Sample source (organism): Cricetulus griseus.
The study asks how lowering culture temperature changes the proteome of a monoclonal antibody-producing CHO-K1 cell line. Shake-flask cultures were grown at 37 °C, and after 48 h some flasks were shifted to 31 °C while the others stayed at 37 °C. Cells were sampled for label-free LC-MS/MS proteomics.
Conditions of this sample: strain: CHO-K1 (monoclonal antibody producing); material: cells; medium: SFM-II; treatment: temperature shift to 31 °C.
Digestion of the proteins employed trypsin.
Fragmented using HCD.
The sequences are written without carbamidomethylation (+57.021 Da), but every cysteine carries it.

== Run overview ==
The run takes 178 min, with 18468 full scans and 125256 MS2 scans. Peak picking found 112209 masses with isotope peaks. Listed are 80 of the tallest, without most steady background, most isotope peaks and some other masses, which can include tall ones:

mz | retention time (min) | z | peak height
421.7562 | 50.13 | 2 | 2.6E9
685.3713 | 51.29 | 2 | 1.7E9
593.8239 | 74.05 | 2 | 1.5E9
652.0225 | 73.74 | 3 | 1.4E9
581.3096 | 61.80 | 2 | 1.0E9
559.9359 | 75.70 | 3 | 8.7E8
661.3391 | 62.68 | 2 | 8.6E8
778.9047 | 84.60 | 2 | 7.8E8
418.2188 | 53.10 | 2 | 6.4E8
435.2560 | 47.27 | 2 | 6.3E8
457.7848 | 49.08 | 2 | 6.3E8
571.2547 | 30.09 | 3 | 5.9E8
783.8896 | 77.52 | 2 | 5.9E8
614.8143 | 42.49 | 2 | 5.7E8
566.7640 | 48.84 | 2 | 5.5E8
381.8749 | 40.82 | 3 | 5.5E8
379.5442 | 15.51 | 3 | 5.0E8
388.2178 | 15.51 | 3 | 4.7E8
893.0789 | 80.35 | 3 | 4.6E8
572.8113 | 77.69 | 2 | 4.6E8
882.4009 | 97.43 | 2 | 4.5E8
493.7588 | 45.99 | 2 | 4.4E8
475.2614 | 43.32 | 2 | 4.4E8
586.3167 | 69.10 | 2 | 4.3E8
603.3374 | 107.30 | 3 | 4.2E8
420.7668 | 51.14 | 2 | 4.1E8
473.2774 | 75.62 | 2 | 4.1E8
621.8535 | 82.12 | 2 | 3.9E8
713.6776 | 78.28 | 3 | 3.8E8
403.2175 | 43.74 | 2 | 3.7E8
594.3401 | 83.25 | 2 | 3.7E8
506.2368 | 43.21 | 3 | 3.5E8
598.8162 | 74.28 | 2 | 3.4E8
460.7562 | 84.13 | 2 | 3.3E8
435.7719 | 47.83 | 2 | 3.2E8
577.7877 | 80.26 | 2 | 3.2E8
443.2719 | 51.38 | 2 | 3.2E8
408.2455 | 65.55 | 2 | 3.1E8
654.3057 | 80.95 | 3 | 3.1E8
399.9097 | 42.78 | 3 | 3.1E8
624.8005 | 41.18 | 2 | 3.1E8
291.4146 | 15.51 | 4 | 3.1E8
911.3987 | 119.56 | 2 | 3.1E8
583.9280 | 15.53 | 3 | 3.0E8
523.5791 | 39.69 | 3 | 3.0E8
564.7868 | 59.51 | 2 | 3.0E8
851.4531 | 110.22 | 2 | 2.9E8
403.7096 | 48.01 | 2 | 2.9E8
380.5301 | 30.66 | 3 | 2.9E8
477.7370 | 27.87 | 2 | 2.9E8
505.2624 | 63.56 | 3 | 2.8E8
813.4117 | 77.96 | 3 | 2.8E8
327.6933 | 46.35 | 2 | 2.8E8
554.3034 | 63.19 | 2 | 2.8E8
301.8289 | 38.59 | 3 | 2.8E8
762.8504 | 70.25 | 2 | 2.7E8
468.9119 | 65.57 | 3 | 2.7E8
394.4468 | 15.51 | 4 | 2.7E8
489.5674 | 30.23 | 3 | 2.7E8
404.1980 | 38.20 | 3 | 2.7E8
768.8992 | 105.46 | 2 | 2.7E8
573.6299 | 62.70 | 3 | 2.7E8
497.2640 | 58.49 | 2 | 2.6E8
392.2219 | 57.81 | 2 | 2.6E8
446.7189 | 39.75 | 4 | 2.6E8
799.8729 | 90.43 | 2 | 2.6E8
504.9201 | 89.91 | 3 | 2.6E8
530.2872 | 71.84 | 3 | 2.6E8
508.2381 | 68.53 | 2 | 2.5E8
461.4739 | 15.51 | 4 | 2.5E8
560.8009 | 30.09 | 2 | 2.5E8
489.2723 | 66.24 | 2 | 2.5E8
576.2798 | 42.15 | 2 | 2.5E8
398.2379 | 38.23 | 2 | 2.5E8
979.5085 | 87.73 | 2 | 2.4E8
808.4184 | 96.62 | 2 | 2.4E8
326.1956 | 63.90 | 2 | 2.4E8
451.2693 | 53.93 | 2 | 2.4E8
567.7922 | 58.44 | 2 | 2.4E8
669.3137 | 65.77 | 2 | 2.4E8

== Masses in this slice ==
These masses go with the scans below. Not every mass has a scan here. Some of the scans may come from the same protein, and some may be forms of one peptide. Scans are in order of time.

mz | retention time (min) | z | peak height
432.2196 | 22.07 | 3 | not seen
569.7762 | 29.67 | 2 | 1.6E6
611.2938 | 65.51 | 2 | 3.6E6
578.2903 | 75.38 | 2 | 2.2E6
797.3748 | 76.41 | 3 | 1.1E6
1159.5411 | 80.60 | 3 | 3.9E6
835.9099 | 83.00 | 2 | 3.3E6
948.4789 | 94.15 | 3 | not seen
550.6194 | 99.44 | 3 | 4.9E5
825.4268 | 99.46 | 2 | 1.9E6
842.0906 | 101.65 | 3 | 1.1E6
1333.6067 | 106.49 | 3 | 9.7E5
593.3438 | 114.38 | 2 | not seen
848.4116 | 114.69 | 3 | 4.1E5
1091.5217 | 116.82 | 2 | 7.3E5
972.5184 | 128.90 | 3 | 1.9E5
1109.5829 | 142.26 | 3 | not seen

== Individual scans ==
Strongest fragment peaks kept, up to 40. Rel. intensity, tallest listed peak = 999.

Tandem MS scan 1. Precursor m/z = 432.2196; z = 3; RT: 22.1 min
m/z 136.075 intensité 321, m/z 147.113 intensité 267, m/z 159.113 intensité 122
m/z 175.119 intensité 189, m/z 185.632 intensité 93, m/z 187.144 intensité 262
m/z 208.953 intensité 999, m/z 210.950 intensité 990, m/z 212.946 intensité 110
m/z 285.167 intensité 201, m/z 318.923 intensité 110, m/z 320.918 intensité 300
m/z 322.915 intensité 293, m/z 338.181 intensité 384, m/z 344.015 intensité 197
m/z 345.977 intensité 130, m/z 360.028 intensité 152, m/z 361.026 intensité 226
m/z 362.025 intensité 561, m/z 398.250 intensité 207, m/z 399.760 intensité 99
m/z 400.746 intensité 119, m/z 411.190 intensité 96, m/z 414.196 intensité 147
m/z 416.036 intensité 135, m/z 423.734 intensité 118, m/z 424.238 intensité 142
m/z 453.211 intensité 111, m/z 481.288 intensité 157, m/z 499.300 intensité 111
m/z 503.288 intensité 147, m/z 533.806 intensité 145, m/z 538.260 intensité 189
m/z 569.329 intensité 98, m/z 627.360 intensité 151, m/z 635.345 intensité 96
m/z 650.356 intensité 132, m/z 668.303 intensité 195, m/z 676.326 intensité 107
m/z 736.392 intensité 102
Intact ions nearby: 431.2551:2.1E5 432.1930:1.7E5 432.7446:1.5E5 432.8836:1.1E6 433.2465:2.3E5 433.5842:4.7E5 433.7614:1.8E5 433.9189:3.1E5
Peak annotations:
- imm. Y, 136.08
- y1, 175.12
- b2, 285.17
- y2, 338.18
- b3, 398.25
- y3, 453.21
- b4-H2O, 481.29
- b4, 499.30
- b5, 627.36
- y5, 668.30
Sequences that fit:
* RQITQNTDYR [0.99]

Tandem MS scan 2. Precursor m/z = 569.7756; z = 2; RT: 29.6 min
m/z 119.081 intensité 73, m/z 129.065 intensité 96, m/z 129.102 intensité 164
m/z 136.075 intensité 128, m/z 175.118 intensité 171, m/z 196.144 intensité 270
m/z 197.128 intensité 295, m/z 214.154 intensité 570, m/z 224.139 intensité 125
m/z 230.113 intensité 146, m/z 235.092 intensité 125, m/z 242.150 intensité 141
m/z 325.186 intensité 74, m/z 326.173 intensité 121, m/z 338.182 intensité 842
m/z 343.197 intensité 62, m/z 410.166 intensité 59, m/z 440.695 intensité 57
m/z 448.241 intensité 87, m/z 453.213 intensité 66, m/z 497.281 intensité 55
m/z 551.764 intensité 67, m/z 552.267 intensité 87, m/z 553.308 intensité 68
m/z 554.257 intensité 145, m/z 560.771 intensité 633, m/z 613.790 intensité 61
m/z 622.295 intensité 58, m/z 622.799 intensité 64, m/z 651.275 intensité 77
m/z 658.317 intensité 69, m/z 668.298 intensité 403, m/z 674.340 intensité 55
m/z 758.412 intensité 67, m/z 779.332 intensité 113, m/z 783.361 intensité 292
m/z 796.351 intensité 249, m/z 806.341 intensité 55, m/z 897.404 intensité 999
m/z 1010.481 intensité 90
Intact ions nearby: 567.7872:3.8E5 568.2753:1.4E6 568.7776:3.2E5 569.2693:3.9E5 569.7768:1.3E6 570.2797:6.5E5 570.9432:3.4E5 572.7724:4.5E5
Relative to scan 1, the neutral mass is about 156.10 Da lighter. Recurring here: that scan's y1, y2, y3 and y5. Moved by the same mass: scan 1's b3 to 242.15 (b2 here), b4 to 343.20 (b3 here).
Peak annotations:
- imm. Y, 136.08
- y1, 175.12
- a2, 214.15
- b2-H2O, 224.14
- internal TQ, 230.11
- b2, 242.15
- b3-H2O, 325.19
- b3-NH3, 326.17
- y2, 338.18
- b3, 343.20
- y7-NH3²⁺, 440.70
- y3, 453.21
- y4, 554.26
- precursor-H2O²⁺, 560.77
- y5-NH3, 651.28
- y5, 668.30
- y6-NH3, 779.33
- b7-H2O, 783.36
- y6, 796.35
- y7, 897.40
- y8, 1010.48
Sequences that fit:
* QITQNTDYR [0.99]

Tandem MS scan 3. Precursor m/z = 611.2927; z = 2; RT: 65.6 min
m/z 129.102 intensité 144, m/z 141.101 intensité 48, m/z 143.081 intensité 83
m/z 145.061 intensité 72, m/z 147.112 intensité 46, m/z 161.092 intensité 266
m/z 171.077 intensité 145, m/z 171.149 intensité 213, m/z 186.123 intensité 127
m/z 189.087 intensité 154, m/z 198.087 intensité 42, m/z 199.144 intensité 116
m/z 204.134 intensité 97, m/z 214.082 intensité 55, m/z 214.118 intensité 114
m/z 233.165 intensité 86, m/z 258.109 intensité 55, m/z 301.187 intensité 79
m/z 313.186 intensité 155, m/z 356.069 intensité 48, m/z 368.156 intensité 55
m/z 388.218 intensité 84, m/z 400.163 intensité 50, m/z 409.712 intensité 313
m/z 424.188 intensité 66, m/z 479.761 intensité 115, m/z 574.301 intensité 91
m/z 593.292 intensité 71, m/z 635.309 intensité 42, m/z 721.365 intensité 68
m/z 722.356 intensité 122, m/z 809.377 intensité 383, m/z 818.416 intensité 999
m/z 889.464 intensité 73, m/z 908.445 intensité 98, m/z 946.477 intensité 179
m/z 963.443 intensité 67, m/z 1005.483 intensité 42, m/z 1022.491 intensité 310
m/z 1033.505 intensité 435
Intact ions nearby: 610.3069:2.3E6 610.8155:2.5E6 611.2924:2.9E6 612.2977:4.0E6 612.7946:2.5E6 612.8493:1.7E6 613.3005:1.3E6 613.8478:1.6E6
Peak annotations:
- y1-H2O, 129.10
- internal SG, 145.06
- y1, 147.11
- a2, 161.09
- b2-H2O, 171.08
- b2, 189.09
- b3-H2O, 258.11
- y3, 301.19
- y4, 388.22
- y7²⁺, 409.71
- y5, 574.30
- y6, 721.37
- y7, 818.42
- y8, 889.46
- y9, 946.48
- y10, 1033.51
Sequences that fit:
* TSSGAPFWSGPK [0.99]

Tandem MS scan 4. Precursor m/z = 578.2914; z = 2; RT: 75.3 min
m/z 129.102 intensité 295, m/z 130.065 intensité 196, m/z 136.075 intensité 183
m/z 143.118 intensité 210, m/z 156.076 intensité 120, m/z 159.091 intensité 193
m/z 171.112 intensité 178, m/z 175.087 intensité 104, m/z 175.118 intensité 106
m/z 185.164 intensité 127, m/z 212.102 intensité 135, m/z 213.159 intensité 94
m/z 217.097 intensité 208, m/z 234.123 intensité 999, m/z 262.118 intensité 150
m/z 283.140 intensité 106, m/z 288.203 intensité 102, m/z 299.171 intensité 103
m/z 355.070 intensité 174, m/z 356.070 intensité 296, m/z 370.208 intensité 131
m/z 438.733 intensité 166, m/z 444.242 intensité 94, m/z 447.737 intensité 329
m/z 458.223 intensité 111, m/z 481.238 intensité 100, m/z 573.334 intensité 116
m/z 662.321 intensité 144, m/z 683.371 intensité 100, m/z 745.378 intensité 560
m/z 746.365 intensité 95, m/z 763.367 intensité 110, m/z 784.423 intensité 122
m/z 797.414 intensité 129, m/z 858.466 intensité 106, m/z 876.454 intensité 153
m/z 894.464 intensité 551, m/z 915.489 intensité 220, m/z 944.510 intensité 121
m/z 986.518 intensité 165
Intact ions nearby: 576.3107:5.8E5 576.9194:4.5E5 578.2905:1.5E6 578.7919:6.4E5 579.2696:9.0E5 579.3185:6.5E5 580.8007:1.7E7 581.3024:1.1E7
Peak annotations:
- a2, 234.12
- b2, 262.12
- internal PNA, 283.14
- internal NAI, 299.17
- y3, 370.21
- y8-H2O²⁺, 438.73
- y8²⁺, 447.74
- y4-H2O, 481.24
- internal PNAIEH, 662.32
- y6, 683.37
- y7, 797.41
- y8-H2O, 876.45
- y8, 894.46
Sequences that fit:
* NFPNAIEHTL [0.85]

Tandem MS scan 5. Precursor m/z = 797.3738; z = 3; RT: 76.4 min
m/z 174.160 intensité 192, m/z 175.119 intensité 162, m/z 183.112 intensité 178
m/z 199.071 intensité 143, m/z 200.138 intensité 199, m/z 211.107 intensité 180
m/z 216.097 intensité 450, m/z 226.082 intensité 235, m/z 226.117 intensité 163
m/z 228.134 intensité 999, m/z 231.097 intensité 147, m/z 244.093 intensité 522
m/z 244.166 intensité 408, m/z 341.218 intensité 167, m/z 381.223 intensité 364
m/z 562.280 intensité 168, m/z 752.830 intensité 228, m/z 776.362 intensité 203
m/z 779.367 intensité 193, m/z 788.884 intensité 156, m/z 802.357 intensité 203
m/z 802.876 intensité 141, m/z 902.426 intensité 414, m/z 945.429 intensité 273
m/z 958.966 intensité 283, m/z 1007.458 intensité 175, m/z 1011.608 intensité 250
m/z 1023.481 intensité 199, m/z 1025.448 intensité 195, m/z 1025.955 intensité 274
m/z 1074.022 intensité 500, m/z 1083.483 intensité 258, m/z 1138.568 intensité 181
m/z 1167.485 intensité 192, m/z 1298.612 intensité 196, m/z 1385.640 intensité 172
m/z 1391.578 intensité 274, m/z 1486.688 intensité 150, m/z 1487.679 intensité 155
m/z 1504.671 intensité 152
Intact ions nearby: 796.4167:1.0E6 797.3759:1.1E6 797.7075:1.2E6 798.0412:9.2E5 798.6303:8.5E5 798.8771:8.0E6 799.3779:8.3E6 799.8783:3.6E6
Peak annotations:
- a2, 216.10
- b2-H2O, 226.08
- internal ET, 231.10
- b2, 244.09
- y6, 562.28
- y15²⁺, 752.83
- y16²⁺, 802.36
- y18²⁺, 902.43
- y19²⁺, 958.97
- y11, 1007.46
- y20²⁺, 1023.48
- y21²⁺, 1074.02
- y12, 1167.49
- y14, 1391.58
- y15, 1504.67
Sequences that fit:
* NETELSLVLSHCTGATDGATADK [0.90]

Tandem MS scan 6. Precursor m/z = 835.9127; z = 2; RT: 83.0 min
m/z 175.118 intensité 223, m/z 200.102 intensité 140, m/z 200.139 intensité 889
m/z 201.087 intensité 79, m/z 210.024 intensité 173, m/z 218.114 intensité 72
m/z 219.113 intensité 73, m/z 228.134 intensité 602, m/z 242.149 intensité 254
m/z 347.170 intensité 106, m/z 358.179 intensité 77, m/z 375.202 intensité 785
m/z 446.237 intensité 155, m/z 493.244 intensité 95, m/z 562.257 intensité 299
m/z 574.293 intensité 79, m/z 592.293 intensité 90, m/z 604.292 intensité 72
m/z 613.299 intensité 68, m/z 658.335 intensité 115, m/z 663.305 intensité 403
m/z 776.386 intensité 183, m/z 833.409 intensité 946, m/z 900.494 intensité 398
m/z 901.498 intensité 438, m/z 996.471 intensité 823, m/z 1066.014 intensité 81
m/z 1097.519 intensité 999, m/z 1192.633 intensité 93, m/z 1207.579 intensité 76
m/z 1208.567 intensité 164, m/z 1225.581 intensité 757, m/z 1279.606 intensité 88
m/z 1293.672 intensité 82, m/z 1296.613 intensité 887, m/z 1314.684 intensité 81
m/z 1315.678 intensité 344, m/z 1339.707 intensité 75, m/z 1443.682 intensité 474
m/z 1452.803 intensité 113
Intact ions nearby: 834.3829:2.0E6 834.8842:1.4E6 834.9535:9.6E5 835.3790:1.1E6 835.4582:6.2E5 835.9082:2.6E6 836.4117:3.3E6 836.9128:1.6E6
Peak annotations:
- y1, 175.12
- internal AQ, 200.10
- a2, 200.14
- internal FA, 219.11
- b2, 228.13
- internal FAQ, 347.17
- b3-NH3, 358.18
- b3, 375.20
- b4, 446.24
- y5, 562.26
- b5, 574.29
- y11-H2O²⁺, 604.29
- y6, 663.31
- y7, 776.39
- y8, 833.41
- y9, 996.47
- y10, 1097.52
- y11, 1225.58
- y12, 1296.61
- y13, 1443.68
Sequences that fit:
* NLFAQTYGLTGSQDR [0.99]

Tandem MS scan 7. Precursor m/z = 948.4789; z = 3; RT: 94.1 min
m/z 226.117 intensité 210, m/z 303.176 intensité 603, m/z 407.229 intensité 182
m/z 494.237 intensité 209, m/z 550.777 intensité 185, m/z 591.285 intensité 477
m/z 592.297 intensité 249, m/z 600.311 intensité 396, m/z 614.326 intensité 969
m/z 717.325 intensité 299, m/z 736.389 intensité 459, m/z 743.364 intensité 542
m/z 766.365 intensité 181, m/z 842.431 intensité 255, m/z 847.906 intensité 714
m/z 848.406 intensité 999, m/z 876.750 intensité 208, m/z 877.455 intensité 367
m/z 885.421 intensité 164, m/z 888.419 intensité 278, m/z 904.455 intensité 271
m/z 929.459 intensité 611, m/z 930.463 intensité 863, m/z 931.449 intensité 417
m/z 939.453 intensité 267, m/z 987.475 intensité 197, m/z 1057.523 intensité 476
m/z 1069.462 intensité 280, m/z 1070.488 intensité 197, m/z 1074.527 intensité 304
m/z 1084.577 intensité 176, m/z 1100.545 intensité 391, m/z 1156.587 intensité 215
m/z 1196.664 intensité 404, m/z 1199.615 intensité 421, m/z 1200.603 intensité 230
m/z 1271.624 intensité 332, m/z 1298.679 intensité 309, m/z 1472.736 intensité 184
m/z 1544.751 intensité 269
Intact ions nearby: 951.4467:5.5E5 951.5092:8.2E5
Peak annotations:
- internal PQ, 226.12
- y2, 303.18
- b9²⁺, 494.24
- b10²⁺, 550.78
- b5, 591.29
- b11²⁺, 600.31
- y5, 614.33
- y6, 743.36
- y7, 842.43
- y8, 929.46
- y8+i, 930.46
- y9, 1057.52
- b10, 1100.55
- y10, 1156.59
- b11, 1199.62
- y11, 1271.62
- b12, 1298.68
- b14, 1472.74
- y14, 1544.75
Sequences that fit:
* DRATFPQNGLVVSSVDVQSVEPVDQR via the M+1 peak [0.99]

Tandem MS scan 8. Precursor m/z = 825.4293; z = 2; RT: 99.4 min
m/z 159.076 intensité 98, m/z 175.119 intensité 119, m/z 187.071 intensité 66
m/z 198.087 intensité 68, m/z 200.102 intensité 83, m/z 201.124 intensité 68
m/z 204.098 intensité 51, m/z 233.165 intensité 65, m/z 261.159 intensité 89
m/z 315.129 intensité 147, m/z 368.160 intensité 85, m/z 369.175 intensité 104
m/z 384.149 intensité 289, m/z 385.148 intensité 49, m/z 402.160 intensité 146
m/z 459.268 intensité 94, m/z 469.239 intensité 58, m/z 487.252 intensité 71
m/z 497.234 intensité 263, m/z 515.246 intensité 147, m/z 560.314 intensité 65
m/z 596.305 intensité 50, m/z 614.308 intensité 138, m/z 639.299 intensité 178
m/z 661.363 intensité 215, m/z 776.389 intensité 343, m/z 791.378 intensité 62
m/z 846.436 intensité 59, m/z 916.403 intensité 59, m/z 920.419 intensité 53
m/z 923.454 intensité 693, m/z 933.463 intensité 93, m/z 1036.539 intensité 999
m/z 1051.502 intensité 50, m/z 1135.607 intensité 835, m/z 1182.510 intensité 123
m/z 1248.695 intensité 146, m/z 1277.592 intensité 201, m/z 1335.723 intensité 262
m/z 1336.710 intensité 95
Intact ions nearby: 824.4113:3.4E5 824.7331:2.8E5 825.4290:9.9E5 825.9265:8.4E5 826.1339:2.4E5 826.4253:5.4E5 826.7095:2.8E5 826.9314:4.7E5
Peak annotations:
- a2, 159.08
- y1, 175.12
- b2, 187.07
- internal AQ, 200.10
- internal SL, 201.12
- internal LF-CO, 233.17
- internal LF, 261.16
- b3, 315.13
- b4-H2O, 384.15
- b4, 402.16
- y4, 459.27
- a5, 487.25
- b5-H2O, 497.23
- b5, 515.25
- y5, 560.31
- b6-H2O, 596.31
- b6, 614.31
- y6, 661.36
- y7, 776.39
- y8, 923.45
- y9, 1036.54
- y10, 1135.61
- y11, 1248.70
- y12, 1335.72
Sequences that fit:
* DAQSLVLFDTTGQVR [0.99]

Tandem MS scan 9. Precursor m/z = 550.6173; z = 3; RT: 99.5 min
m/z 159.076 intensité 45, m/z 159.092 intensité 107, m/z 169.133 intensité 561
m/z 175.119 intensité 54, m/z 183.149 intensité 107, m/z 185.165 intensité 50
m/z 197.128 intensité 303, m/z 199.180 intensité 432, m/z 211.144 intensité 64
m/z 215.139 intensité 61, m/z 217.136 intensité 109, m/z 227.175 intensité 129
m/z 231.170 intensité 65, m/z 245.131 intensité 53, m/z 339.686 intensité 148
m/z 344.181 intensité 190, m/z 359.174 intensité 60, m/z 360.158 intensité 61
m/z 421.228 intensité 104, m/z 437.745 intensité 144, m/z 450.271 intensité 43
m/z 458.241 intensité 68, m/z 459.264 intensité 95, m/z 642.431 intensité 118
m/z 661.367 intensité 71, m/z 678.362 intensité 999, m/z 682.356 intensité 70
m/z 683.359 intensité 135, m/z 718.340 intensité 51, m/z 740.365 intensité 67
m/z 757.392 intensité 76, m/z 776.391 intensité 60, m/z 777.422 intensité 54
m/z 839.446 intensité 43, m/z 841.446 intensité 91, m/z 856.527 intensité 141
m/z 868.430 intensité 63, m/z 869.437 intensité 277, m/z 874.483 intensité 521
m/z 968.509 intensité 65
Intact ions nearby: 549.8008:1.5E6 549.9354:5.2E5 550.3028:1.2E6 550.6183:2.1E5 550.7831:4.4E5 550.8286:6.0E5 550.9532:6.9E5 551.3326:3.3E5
The same neutral mass as scan 8, at another charge and at about the same time. Recurring here: that scan's y1, y4, y6 and y7.
Peak annotations:
- a2, 159.08
- y1, 175.12
- y4, 459.26
- y6, 661.37
- y7, 776.39
- b8, 874.48
Sequences that fit:
* DAQSLVLFDTTGQVR [0.90]

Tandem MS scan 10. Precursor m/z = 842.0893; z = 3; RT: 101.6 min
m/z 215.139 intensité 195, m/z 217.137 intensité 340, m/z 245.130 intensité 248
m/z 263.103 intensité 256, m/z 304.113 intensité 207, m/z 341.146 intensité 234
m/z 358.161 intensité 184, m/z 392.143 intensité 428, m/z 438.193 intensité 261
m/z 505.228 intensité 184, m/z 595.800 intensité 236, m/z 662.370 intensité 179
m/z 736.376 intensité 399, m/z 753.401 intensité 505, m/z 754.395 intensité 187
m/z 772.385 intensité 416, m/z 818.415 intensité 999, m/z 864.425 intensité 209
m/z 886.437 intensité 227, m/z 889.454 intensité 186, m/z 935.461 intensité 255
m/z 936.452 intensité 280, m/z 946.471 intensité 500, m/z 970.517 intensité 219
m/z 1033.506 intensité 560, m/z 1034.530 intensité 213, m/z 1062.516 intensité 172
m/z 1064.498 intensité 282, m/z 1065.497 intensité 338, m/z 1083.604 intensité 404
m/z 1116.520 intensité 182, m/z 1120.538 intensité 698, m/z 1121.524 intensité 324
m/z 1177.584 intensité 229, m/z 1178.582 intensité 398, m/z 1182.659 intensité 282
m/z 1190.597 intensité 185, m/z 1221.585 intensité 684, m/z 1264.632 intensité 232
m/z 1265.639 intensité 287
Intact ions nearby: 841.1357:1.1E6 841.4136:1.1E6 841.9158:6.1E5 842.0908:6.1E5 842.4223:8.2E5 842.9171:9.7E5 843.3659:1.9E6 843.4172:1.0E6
Against scan 3, this peptide measures about 1302.68 Da heavier. Recurring here: scan 3's y7, y8, y9 and y10.
Peak annotations:
- internal LT, 215.14
- internal PDQ, 341.15
- b10²⁺, 595.80
- b6-NH3, 736.38
- b6, 753.40
- y7, 818.42
- y17²⁺, 886.44
- y8, 889.45
- y9, 946.47
- y10, 1033.51
- y11, 1120.54
- b10, 1190.60
- y12, 1221.59
Sequences that fit:
* QLLHNFPPDQLTSSGAPFWSGPK [0.90]

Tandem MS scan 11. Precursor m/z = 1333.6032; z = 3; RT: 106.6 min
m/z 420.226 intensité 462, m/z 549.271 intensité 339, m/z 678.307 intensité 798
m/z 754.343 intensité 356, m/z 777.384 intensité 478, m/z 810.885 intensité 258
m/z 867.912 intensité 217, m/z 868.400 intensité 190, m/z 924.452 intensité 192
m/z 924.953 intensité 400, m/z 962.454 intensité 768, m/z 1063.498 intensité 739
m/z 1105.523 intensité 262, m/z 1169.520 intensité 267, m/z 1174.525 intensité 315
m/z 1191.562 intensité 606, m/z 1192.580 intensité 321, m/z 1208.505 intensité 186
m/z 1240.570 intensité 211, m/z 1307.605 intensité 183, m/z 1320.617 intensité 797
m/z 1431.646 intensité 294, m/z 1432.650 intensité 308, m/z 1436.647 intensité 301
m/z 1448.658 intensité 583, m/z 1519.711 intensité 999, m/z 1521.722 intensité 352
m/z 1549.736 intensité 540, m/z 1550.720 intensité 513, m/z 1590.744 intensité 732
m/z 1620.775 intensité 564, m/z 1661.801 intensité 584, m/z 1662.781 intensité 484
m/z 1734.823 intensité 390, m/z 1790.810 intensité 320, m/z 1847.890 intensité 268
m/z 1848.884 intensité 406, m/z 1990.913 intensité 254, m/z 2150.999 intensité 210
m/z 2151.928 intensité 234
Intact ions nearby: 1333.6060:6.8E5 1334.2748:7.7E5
Peak annotations:
- y3, 420.23
- y4, 549.27
- y5, 678.31
- y6, 777.38
- b14²⁺, 810.89
- b15²⁺, 867.91
- b16²⁺, 924.45
- b16²⁺+i, 924.95
- y8, 962.45
- y9, 1063.50
- y10-NH3, 1174.53
- y10, 1191.56
- b10, 1192.58
- b11, 1307.61
- y11, 1320.62
- y12-NH3, 1431.65
- y12-NH3+i, 1432.65
- b12, 1436.65
- y12, 1448.66
- y13, 1519.71
- b13, 1549.74
- y14, 1590.74
- b14, 1620.78
- y15, 1661.80
- b15, 1734.82
- y16, 1790.81
- b16, 1847.89
- b16+i, 1848.88
- y18, 1990.91
Sequences that fit:
* LDPQLQLHCSDEIANLCAEEAAAQEQTGQVEECLK via the M+1 peak [0.25]
* LDPQLQLHCSDEIAN(deam)LCAEEAAAQEQTGQVEECLK [0.10]
Deamidation and a 13C precursor both add about 1 Da.

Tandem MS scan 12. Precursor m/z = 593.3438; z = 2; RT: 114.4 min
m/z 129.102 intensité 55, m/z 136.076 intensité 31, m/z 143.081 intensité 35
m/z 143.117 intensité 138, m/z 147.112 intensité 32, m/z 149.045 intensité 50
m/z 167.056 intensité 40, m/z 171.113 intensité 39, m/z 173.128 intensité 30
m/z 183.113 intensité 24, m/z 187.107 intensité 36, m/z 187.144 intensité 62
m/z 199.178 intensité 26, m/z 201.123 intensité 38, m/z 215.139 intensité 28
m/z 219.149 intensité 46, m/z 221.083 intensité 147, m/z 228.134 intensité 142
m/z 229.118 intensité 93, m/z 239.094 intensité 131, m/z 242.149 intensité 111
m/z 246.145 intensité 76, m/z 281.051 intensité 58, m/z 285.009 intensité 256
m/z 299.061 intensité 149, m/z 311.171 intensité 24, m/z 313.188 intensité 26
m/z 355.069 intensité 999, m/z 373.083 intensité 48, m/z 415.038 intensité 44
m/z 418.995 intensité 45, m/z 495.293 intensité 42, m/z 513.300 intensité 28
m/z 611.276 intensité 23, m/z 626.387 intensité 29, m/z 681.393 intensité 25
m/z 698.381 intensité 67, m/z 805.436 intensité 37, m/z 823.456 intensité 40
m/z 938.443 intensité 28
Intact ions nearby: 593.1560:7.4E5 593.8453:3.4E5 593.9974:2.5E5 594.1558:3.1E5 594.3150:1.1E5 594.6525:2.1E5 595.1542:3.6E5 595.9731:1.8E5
Peak annotations:
- b2, 143.08
- y2-H2O, 228.13
- y2-NH3, 229.12
- b3, 242.15
- y2, 246.15
- b4, 313.19
- b6-H2O, 495.29
- b6, 513.30
- b7, 626.39
- b9-H2O, 823.46
Sequences that fit:
* AAVASLLQSVQV [0.90]

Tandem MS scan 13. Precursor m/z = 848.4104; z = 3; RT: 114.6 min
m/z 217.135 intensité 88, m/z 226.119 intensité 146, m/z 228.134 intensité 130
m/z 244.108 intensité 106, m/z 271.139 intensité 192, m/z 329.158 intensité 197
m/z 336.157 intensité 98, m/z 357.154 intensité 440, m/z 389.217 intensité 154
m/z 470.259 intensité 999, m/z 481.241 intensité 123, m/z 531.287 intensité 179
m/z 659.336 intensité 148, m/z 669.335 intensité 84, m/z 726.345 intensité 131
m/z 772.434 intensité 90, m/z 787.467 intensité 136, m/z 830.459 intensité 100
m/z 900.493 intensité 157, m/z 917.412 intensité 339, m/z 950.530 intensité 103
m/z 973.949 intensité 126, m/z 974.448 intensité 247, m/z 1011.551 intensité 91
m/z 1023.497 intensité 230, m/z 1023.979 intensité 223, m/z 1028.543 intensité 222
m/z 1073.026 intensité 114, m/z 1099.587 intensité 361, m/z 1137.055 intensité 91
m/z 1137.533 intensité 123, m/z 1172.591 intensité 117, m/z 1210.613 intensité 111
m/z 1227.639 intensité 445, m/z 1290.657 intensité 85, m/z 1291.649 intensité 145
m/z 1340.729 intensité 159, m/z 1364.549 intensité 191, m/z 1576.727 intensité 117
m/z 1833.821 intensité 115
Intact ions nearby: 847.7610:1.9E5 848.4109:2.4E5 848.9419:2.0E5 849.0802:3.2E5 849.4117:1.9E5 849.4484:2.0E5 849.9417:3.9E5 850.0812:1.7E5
Peak annotations:
- b3, 271.14
- y4, 470.26
- b5-NH3, 481.24
- y16²⁺, 917.41
- y17²⁺, 973.95
- y9, 974.45
- y18²⁺, 1023.50
- y19²⁺, 1073.03
- y20²⁺, 1137.06
- y16, 1833.82
Sequences that fit:
* GNVQVVIPFLTESYSSSQDPPEK plus a sodium ion in place of a proton (+21.982 Da), site not determined [0.40]

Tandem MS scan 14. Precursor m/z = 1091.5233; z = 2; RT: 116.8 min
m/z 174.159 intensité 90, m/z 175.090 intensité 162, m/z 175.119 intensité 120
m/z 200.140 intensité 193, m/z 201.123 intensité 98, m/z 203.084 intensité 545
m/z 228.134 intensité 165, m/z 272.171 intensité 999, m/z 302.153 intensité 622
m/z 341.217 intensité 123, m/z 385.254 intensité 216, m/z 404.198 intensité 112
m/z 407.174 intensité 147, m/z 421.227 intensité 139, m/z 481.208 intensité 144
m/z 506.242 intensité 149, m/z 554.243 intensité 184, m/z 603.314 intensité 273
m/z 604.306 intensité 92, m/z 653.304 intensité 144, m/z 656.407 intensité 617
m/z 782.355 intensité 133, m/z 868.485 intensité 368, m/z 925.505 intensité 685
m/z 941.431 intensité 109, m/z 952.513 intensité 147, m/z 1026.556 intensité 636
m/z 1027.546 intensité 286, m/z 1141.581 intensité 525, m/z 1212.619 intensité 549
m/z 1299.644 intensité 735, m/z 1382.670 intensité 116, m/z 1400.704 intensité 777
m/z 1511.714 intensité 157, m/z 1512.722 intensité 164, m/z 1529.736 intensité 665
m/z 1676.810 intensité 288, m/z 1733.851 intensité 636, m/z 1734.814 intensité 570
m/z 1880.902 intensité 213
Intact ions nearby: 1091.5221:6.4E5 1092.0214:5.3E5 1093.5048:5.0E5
Peak annotations:
- a2, 175.09
- y1, 175.12
- b2, 203.08
- y2, 272.17
- b3, 302.15
- y3, 385.25
- internal FGFE, 481.21
- b5, 506.24
- b6, 653.30
- y6, 656.41
- b7, 782.36
- y8, 868.49
- y9, 925.51
- y10, 1026.56
- y11, 1141.58
- y12, 1212.62
- y13, 1299.64
- y14-H2O, 1382.67
- y14, 1400.70
- y15-H2O, 1511.71
- y15-NH3, 1512.72
- y15, 1529.74
- y16, 1676.81
- y17, 1733.85
- y18, 1880.90
Sequences that fit:
* MAVFGFETSADTGPDGTLLPR [0.99]

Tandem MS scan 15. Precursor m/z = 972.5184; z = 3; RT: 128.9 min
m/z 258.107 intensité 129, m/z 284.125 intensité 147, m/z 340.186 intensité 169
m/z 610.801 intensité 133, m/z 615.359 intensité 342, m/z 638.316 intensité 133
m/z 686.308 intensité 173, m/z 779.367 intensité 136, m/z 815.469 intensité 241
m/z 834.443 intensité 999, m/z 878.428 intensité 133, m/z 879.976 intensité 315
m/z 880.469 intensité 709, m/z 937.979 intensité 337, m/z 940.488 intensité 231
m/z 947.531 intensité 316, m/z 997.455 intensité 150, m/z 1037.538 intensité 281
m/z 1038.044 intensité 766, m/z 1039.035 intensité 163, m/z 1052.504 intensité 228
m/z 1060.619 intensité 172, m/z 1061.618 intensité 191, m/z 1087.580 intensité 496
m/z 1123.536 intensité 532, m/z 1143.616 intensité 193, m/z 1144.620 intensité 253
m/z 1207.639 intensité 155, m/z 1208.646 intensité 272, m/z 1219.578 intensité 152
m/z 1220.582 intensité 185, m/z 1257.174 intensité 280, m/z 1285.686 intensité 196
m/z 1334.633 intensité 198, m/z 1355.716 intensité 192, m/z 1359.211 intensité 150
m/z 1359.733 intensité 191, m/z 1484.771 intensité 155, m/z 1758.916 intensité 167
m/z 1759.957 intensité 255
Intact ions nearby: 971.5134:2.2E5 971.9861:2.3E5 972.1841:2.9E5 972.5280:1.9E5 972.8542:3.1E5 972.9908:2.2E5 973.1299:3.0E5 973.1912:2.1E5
Peak annotations:
- internal GPE, 284.13
- y6, 615.36
- y8, 815.47
- y16²⁺, 880.47
- y17²⁺, 937.98
- y19²⁺, 1038.04
- y20²⁺, 1087.58
- y22²⁺, 1208.65
- y23²⁺, 1257.17
- y24²⁺, 1285.69
- y25²⁺, 1359.21
- y16, 1759.96
Sequences that fit:
* VVFGPELVSLDPEEQ(deam)FTVLSLSAGRPK [0.80]

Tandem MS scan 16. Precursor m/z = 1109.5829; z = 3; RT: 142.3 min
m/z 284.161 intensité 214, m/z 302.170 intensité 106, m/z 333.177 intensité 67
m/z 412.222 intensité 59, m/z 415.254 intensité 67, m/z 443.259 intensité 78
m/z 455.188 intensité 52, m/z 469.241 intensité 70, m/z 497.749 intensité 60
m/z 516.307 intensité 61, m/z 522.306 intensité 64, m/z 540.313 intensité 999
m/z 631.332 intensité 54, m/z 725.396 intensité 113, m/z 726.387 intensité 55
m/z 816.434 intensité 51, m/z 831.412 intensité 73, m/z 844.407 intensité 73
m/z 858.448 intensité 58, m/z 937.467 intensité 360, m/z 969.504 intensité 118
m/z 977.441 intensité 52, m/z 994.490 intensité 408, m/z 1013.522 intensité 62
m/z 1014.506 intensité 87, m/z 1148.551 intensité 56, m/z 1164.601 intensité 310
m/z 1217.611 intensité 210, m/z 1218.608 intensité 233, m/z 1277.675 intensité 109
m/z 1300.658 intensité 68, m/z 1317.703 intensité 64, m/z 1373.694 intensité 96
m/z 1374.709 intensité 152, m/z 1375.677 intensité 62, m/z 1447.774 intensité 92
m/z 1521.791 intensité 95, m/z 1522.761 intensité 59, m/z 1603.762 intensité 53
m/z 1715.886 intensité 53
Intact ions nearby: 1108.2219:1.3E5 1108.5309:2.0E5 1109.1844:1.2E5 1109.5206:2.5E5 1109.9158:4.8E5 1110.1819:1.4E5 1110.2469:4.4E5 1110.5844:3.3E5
Peak annotations:
- b3-H2O, 284.16
- b3, 302.17
- b4, 415.25
- y4, 443.26
- y9²⁺, 469.24
- y10²⁺, 497.75
- b5, 516.31
- y5, 540.31
- b6, 631.33
- y7, 725.40
- b9-H2O, 844.41
- y9, 937.47
- y10, 994.49
- y12, 1164.60
- y13, 1277.68
- y15, 1447.77
Sequences that fit:
* STLITDGSSPINLFNTAFGLLGLGPDGQPPAQK [0.90]

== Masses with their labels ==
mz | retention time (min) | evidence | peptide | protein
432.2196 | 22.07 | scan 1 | RQITQNTDYR | GLG1
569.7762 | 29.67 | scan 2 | QITQNTDYR | GLG1
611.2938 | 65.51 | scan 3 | TSSGAPFWSGPK | Uba1
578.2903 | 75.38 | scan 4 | NFPNAIEHTL | Uba1
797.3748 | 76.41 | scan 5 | NETELSLVLSHCTGATDGATADK | Vps16
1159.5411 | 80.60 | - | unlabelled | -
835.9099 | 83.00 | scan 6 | NLFAQTYGLTGSQDR | Uba1
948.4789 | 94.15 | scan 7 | DRATFPQNGLVVSSVDVQSVEPVDQR via the M+1 peak | Major vault protein (A0A061IB55)
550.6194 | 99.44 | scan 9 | DAQSLVLFDTTGQVR | Major vault protein (A0A061IB55)
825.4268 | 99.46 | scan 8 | DAQSLVLFDTTGQVR | Major vault protein (A0A061IB55)
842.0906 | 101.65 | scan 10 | QLLHNFPPDQLTSSGAPFWSGPK | Uba1
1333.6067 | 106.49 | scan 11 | LDPQLQLHCSDEIANLCAEEAAAQEQTGQVEECLK via the M+1 peak (only a guess) | GLG1, if the peptide is right
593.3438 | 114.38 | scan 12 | AAVASLLQSVQV | Uba1
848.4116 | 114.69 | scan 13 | GNVQVVIPFLTESYSSSQDPPEK and a sodium ion in place of a proton (+21.982 Da), position not fixed by the fragments (only a guess) | Uba1, if the peptide is right
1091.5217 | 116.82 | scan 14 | MAVFGFETSADTGPDGTLLPR | Major vault protein (A0A061IB55)
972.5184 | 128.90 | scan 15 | VVFGPELVSLDPEEQ(deam)FTVLSLSAGRPK (uncertain) | Major vault protein (A0A061IB55), if the peptide is right
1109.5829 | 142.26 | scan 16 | STLITDGSSPINLFNTAFGLLGLGPDGQPPAQK | Major vault protein (A0A061IB55)

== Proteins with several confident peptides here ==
- Scans 1 and 2: 2 peptides of Golgi apparatus protein 1 (GLG1, Q9Z1E9). These scans cover residues 905-914 of its 1160 residues. Scan 11 may belong here too.
- Scans 3, 4, 6, 10 and 12: 5 peptides of Ubiquitin-like modifier-activating enzyme 1 (Uba1, G3IBG3). These scans cover residues 636-645, 724-746 and 770-796 of its 1058 residues. Scan 13 may belong here too.
- Scans 7, 8, 9, 14 and 16: 4 peptides of Major vault protein (H671_3g9035, A0A061IB55). These scans cover residues 84-98, 617-637, 640-665 and 845-877 of its 877 residues. Scan 15 may belong here too.